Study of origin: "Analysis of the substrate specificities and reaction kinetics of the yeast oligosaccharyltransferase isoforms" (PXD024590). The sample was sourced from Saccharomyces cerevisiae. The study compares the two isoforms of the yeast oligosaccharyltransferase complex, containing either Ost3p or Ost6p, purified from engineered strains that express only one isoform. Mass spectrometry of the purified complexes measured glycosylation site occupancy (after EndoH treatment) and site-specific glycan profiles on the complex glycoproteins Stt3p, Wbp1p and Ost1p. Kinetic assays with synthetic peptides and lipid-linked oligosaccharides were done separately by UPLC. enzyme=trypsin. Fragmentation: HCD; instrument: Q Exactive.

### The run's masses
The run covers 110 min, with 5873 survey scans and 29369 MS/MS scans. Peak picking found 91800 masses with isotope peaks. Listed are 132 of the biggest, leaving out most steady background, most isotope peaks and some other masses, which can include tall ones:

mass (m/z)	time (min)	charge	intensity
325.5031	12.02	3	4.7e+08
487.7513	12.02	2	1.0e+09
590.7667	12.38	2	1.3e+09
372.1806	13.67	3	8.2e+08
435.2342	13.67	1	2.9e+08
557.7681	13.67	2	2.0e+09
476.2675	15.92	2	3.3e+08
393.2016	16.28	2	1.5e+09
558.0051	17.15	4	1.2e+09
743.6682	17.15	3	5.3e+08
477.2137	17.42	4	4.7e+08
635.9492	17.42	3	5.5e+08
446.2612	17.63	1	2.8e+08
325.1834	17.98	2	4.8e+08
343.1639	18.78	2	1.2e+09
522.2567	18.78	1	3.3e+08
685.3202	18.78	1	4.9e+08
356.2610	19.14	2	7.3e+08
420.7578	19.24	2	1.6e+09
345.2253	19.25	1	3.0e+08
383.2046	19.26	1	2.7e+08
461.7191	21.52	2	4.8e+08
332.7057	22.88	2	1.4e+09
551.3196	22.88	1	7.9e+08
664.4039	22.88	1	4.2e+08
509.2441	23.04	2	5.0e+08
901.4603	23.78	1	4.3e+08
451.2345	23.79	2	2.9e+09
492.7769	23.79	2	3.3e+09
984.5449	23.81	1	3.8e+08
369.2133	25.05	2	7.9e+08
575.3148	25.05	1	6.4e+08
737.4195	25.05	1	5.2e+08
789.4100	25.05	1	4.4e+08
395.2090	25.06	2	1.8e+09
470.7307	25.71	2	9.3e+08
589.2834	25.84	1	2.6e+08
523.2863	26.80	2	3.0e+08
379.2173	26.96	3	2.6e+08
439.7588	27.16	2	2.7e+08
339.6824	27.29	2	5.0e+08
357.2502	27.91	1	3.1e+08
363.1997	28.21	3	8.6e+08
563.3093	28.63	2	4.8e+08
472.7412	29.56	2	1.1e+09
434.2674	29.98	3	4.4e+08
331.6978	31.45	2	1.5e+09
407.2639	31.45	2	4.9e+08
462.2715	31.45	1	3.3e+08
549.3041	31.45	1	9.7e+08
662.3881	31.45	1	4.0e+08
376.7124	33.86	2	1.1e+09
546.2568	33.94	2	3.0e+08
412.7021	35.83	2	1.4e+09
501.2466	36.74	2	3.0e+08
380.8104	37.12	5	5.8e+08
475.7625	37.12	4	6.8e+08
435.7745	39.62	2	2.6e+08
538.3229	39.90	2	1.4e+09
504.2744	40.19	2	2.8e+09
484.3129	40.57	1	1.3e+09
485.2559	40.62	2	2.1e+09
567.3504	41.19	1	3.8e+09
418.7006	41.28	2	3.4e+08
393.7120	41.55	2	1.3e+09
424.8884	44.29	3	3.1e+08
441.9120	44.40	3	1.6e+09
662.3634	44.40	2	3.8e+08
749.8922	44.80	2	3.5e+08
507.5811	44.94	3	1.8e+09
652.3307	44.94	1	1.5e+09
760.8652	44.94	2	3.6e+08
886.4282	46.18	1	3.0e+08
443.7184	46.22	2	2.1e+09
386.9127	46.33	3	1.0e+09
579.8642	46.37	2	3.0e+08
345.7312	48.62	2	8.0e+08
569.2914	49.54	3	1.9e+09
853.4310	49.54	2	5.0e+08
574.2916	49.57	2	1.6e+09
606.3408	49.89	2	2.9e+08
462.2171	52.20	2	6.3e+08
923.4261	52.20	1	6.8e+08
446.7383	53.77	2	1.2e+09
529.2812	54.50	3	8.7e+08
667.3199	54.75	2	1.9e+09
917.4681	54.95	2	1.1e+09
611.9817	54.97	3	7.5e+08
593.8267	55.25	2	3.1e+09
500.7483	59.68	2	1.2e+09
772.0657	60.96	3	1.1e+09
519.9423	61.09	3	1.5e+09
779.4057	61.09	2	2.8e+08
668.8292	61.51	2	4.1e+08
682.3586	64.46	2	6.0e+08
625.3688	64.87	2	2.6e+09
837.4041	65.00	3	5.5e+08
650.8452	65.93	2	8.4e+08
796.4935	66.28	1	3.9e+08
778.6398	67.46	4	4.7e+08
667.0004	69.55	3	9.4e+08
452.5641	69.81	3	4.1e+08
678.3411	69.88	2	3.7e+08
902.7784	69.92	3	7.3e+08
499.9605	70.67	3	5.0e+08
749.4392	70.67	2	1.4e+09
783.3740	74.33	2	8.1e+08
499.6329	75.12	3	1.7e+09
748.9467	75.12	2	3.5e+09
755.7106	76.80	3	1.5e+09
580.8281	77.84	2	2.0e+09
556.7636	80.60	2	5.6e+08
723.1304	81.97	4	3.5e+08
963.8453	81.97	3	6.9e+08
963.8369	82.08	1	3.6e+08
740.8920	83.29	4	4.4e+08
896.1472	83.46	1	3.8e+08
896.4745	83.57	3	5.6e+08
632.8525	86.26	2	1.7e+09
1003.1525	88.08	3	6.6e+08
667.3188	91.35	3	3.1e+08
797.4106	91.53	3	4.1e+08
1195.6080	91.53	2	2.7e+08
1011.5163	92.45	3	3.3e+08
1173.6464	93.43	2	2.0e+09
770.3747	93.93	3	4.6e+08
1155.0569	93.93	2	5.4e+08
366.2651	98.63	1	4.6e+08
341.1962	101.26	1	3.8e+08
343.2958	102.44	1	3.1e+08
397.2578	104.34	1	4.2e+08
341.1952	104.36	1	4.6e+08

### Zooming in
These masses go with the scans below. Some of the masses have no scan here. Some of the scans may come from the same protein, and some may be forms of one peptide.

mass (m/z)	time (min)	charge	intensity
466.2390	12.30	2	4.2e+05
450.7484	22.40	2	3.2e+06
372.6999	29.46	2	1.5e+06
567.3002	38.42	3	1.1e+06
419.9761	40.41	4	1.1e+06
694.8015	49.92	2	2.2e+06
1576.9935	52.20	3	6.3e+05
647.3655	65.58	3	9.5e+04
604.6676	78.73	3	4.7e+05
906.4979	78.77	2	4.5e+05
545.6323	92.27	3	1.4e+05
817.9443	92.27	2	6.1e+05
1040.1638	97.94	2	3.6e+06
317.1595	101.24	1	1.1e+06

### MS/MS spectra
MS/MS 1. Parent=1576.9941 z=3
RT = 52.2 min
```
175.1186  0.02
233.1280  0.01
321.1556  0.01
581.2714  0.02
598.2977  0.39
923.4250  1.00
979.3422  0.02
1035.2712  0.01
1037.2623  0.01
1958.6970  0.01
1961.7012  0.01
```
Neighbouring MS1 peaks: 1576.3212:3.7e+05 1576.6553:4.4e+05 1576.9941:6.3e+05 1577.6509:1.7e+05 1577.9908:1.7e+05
Top candidate: no peptide assigned

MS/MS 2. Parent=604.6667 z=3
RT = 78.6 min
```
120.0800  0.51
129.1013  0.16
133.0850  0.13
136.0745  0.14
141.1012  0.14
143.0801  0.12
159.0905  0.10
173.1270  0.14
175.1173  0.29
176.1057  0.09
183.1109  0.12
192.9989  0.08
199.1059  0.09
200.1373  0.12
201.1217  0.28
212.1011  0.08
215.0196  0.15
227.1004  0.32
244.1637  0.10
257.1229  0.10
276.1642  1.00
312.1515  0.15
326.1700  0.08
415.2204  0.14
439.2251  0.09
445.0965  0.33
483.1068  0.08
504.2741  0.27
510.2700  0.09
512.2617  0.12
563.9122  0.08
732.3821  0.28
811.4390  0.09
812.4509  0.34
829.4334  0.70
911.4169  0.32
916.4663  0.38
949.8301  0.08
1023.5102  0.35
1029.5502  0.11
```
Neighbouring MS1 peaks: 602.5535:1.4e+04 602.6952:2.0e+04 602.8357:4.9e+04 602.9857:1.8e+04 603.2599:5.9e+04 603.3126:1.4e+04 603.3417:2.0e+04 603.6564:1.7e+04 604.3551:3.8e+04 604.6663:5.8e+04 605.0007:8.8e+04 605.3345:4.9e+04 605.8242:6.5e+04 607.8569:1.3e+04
Top candidate: AASLANAAILSPEVIDTR - 90%
Source protein: Cytochrome c oxidase assembly protein COX11, mitochondrial (COX11, P19516)
Fragment annotation: 276.16 y(2); 829.43 y(7); 916.47 y(8); 227.10 internal PE; 175.12 y(1); 732.38 y(6); 201.12 internal SL; 504.27 y(4); 415.22 y(7)(2+); 173.13 internal SL-CO; 183.11 internal SL-H2O; 143.08 b(2); 1029.55 y(9); 257.12 internal ANA; 199.11 internal PE-CO; 212.10 b(3)-H2O; 326.17 internal PEV

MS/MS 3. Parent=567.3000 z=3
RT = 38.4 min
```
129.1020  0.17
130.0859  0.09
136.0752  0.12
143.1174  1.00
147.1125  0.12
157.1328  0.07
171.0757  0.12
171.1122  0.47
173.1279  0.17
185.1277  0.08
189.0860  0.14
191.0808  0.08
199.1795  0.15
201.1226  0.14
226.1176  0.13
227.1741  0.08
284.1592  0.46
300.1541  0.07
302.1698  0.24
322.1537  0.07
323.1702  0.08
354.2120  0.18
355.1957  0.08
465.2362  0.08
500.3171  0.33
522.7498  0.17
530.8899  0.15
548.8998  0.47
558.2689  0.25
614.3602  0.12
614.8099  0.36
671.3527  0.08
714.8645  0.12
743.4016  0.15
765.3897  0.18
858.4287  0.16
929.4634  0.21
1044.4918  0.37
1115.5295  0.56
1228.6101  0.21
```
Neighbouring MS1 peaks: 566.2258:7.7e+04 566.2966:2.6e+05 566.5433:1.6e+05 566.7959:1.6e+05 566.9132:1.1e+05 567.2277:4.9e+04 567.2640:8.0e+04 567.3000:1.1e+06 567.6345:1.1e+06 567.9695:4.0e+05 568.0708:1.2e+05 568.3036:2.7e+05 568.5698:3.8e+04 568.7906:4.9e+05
Top candidate: AVTSIIADADENPQKK - 99%
Source protein: Dehydrodolichyl diphosphate synthase complex subunit NUS1 (NUS1, Q12063)
Fragment annotation: 143.12 a(2); 1115.53 y(10); 171.11 b(2); 284.16 internal TSI-H2O; 1044.49 y(9); 614.81 y(11)(2+); 500.32 y(4); 558.27 y(10)(2+); 302.17 internal TSI; 929.46 y(8); 1228.61 y(11); 765.39 y(14)(2+); 354.21 internal PQK; 522.75 y(9)(2+); 173.13 internal VT-CO; 129.10 y(1)-H2O; 858.43 y(7); 743.40 y(6); 199.18 internal II-CO; 201.12 internal VT; 189.09 internal TS; 226.12 internal PQ; 714.86 y(13)(2+); 614.36 y(5); 147.11 y(1); 171.08 internal TS-H2O; 130.09 y(1)-NH3; 227.17 internal II; 671.35 y(12)(2+); 185.13 internal IA; 465.24 y(8)(2+); 300.15 internal IAD; 157.13 internal IA-CO

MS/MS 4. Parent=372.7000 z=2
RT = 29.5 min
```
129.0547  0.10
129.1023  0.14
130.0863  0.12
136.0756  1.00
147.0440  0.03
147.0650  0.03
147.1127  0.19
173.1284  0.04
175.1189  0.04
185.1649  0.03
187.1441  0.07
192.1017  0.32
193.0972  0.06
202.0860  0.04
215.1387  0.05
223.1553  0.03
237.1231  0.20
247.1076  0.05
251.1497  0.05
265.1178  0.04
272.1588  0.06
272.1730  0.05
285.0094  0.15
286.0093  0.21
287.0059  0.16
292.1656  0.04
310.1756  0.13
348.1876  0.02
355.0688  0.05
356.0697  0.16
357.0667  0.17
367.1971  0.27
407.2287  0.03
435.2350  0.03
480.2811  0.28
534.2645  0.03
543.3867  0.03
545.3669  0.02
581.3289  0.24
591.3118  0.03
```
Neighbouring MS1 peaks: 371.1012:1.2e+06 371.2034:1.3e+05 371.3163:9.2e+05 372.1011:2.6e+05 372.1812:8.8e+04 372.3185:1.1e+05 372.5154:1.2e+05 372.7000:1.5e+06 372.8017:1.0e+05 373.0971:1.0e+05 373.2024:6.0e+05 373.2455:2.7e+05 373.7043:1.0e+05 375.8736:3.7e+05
Top candidate: unidentified

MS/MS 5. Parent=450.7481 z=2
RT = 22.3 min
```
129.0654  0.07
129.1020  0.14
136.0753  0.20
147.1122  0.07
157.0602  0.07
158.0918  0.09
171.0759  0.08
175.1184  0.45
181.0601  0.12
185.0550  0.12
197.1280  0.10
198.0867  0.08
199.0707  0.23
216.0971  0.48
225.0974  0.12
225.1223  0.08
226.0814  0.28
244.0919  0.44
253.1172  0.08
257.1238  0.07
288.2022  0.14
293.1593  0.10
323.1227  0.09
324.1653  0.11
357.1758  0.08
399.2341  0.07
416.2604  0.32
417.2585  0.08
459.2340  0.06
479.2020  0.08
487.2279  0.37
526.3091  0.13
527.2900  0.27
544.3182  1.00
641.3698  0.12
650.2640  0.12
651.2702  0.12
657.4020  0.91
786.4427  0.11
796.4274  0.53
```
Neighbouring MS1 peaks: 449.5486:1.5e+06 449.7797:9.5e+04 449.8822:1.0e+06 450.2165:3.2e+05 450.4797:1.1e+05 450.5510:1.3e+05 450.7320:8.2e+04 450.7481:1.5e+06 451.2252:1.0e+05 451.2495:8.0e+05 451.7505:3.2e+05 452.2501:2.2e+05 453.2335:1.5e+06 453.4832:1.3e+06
Top candidate: NEIQQLR - 99%
Source protein: Cytochrome c oxidase assembly protein COX11, mitochondrial (COX11, P19516)
Fragment annotation: 544.32 y(4); 657.40 y(5); 216.10 a(2); 175.12 y(1); 244.09 b(2); 416.26 y(3); 226.08 b(2)-H2O; 527.29 y(4)-NH3; 288.20 y(2); 526.31 y(4)-H2O; 786.44 y(6); 158.09 y(1)-NH3; 357.18 b(3); 399.23 y(3)-NH3; 257.12 internal QQ
Further peaks fit a co-eluting peptide: HSVYPLGNGSC(cam)R (3+, m/z 449.55): 225.10 b(2); 324.17 b(3); 479.20 y(4); 487.23 b(4); 650.26 y(6)

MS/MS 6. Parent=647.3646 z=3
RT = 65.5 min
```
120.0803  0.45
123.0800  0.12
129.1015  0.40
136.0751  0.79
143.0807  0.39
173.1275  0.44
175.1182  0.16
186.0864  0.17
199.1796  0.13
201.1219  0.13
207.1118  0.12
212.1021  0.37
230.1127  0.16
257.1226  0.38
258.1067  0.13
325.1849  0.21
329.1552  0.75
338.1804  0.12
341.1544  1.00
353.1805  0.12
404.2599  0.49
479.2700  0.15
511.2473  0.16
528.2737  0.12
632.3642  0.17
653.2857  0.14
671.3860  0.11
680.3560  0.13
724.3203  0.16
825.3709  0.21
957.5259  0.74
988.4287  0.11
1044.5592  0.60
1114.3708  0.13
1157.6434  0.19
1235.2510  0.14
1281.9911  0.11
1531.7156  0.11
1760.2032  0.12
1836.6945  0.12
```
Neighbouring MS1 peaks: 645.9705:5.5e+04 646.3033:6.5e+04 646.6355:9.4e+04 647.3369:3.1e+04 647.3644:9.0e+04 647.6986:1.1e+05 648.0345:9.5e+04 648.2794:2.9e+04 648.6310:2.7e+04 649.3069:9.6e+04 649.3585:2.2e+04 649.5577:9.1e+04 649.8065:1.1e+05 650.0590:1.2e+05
Compared with scan 2, the neutral mass is about 128.09 Da heavier. The peaks in common include scan 2's b(2). Moved by the same mass, divided by the ion's charge: scan 2's y(2) to 404.26 (y(3) here), y(4) to 632.36 (y(5) here), y(7) to 957.53 (y(8) here), y(7)(2+) to 479.27 (y(8)(2+) here), y(8) to 1044.56 (y(9) here).
Top candidate: AASLANAAILSPEVIDTRK - 99%
Source protein: Cytochrome c oxidase assembly protein COX11, mitochondrial (COX11, P19516)
Fragment annotation: 957.53 y(8); 1044.56 y(9); 404.26 y(3); 129.10 y(1)-H2O; 143.08 b(2); 257.12 internal ANA; 212.10 b(3)-H2O; 325.18 b(4)-H2O; 1157.64 y(10); 632.36 y(5); 230.11 b(3); 511.25 b(6)-NH3; 479.27 y(8)(2+); 528.27 b(6); 671.39 y(12)(2+)

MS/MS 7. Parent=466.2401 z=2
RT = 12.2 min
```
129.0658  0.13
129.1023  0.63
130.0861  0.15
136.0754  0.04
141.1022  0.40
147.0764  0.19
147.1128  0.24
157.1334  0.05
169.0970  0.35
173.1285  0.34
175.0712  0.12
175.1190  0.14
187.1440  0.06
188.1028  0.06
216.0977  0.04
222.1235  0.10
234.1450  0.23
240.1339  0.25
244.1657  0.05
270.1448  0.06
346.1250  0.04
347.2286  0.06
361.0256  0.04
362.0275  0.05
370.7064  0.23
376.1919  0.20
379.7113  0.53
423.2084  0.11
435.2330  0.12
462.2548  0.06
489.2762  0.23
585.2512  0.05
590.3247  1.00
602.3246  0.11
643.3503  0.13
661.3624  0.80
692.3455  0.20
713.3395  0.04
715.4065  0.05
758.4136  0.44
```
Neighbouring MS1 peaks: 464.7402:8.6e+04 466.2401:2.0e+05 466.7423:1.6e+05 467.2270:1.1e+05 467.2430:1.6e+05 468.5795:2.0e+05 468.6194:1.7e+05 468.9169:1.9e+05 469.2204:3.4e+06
Top candidate: (pyro)-QKTEDLSK - 99%
Source protein: Dehydrodolichyl diphosphate synthase complex subunit NUS1 (NUS1, Q12063)
Fragment annotation: 129.10 y(1)-H2O; 240.13 b(2); 147.11 y(1); 234.15 y(2); 692.35 y(6); 130.09 y(1)-NH3; 222.12 b(2)-H2O; 462.25 y(4); 347.23 y(3); 585.25 b(5)

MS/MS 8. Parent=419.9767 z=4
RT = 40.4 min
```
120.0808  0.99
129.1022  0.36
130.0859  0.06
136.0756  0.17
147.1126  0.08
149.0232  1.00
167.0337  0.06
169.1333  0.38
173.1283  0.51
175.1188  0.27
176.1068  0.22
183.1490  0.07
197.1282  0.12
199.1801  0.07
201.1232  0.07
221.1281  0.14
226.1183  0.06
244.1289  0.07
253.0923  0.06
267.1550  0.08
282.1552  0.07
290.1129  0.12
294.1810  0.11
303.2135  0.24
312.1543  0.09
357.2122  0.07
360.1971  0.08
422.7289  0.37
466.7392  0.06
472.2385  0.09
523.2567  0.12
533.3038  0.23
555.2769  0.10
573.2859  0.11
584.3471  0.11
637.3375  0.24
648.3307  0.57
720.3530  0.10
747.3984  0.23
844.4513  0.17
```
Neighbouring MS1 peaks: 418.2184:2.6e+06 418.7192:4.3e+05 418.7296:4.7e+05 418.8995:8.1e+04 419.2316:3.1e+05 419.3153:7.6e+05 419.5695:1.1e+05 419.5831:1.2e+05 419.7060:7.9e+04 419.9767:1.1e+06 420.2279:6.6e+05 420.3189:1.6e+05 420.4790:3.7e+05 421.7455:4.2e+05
Top candidate: FTDDKLIPVDTEKR - 99%
Source protein: Cytochrome c oxidase assembly protein COX11, mitochondrial (COX11, P19516)
Fragment annotation: 120.08 imm F; 648.33 y(5); 169.13 internal PV-CO; 422.73 y(7)(2+); 175.12 y(1); 303.21 y(2); 747.40 y(6); 533.30 y(4); 844.45 y(7); 221.13 a(2); 197.13 internal PV; 720.35 b(6); 312.15 internal PVD; 472.24 internal DDKL; 267.16 y(4)(2+); 282.16 y(7)(3+); 357.21 internal DKL; 244.13 internal DK

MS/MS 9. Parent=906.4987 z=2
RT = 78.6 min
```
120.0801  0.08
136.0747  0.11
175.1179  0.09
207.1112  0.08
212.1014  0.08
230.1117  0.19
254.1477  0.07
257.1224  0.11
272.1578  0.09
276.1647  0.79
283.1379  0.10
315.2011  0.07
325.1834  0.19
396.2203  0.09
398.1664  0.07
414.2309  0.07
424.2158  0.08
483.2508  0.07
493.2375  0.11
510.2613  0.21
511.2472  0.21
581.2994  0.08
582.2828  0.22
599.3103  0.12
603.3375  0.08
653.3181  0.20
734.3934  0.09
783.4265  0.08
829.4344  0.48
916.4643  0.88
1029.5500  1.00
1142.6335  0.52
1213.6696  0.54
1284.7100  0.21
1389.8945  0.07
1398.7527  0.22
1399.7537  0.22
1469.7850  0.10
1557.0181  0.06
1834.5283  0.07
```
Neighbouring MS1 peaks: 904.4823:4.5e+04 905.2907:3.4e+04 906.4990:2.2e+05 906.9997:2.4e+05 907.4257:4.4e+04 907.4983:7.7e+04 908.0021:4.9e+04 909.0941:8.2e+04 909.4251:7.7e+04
The same neutral mass as scan 2, at another charge and at about the same time. The peaks in common include scan 2's y(1), y(2), y(7), y(8) and y(9).
Top candidate: AASLANAAILSPEVIDTR - 99%
Source protein: Cytochrome c oxidase assembly protein COX11, mitochondrial (COX11, P19516)
Fragment annotation: 1029.55 y(9); 916.46 y(8); 276.16 y(2); 1213.67 y(11); 1142.63 y(10); 829.43 y(7); 582.28 b(7)-NH3; 1399.75 y(13) isotope; 1398.75 y(13); 511.25 b(6)-NH3; 510.26 b(6)-H2O; 1284.71 y(12); 653.32 b(8)-NH3; 325.18 b(4)-H2O; 230.11 b(3); 599.31 b(7); 257.12 internal ANA; 1469.79 y(14); 272.16 internal ASL; 175.12 y(1); 396.22 b(5)-H2O; 212.10 b(3)-H2O; 581.30 b(7)-H2O; 603.34 y(5); 783.43 b(9); 254.15 internal ASL-H2O; 414.23 b(5)

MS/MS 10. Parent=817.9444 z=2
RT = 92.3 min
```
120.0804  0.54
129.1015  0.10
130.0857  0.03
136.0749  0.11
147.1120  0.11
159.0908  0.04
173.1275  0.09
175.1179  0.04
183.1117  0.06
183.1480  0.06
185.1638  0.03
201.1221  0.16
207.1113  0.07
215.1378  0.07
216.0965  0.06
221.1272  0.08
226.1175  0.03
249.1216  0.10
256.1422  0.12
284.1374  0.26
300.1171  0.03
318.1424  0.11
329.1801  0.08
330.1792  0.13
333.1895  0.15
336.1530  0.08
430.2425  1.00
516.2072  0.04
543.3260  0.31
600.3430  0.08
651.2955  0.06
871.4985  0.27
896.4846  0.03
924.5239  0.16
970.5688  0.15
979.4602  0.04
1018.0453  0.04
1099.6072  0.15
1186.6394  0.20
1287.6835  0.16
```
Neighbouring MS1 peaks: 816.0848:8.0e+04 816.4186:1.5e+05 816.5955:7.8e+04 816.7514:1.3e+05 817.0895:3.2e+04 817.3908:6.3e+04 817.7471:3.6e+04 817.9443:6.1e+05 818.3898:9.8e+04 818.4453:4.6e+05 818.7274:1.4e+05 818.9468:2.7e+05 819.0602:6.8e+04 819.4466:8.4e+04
Top candidate: ISFTSEVSQILPWK - 99%
Source protein: Cytochrome c oxidase assembly protein COX11, mitochondrial (COX11, P19516)
Fragment annotation: 430.24 y(3); 120.08 imm F; 543.33 y(4); 871.50 y(7); 284.14 internal PW; 1186.64 y(10); 201.12 b(2); 1287.68 y(11); 970.57 y(8); 1099.61 y(9); 333.19 y(2); 330.18 b(3)-H2O; 256.14 internal PW-CO; 147.11 y(1); 318.14 internal SFT-H2O; 129.10 y(1)-H2O; 249.12 internal FT; 173.13 a(2); 336.15 internal SFT; 329.18 internal SQI; 221.13 internal FT-CO; 183.11 b(2)-H2O; 216.10 internal SQ; 159.09 imm W; 979.46 b(9); 130.09 y(1)-NH3

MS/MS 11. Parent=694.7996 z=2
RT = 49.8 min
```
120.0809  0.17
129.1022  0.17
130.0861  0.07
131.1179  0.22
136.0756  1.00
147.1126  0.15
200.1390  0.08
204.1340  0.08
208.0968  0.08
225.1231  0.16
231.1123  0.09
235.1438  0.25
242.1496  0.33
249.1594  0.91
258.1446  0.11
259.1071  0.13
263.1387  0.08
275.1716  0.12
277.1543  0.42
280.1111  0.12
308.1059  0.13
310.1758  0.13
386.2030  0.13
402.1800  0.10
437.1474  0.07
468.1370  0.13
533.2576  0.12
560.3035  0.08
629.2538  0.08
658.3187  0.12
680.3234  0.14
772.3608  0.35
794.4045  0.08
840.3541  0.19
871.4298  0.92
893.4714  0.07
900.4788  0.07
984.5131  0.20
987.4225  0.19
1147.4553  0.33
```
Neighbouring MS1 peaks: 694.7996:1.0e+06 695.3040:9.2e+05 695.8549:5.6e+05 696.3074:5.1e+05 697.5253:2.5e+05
Top candidate: IQC(cam)FC(cam)FEEQK - 99%
Source protein: Cytochrome c oxidase assembly protein COX11, mitochondrial (COX11, P19516)
Fragment annotation: 1147.46 y(8); 242.15 b(2); 987.42 y(7); 840.35 y(6); 120.08 imm F; 129.10 y(1)-H2O; 225.12 b(2)-NH3; 147.11 y(1); 680.32 y(5); 468.14 internal C(cam)FC(cam); 386.20 y(3)-H2O; 533.26 y(4); 275.17 y(2); 258.14 y(2)-NH3; 402.18 b(3); 629.25 y(9)-H2O(2+); 130.09 y(1)-NH3; 437.15 internal C(cam)FE

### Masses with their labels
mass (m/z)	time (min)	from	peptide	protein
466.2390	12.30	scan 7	(pyro)-QKTEDLSK	NUS1
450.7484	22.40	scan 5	NEIQQLR	COX11
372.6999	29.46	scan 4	unlabelled	-
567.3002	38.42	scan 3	AVTSIIADADENPQKK	NUS1
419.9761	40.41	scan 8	FTDDKLIPVDTEKR	COX11
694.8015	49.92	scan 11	IQC(cam)FC(cam)FEEQK	COX11
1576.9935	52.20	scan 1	unlabelled	-
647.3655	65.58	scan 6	AASLANAAILSPEVIDTRK	COX11
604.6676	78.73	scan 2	AASLANAAILSPEVIDTR	COX11
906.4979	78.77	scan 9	AASLANAAILSPEVIDTR	COX11
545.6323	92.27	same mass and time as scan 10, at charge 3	ISFTSEVSQILPWK	COX11
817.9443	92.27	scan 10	ISFTSEVSQILPWK	COX11
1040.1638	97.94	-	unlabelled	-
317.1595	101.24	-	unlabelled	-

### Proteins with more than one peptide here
- Scans 2, 5, 6, 8, 9, 10 and 11: 6 peptides of Cytochrome c oxidase assembly protein COX11, mitochondrial (COX11, P19516). These scans cover residues 64-70, 127-140, 143-156, 206-215 and 278-296 of its 300 residues.
- Scans 3 and 7: 2 peptides of Dehydrodolichyl diphosphate synthase complex subunit NUS1 (NUS1, Q12063). These scans cover residues 57-72 and 83-90 of its 375 residues.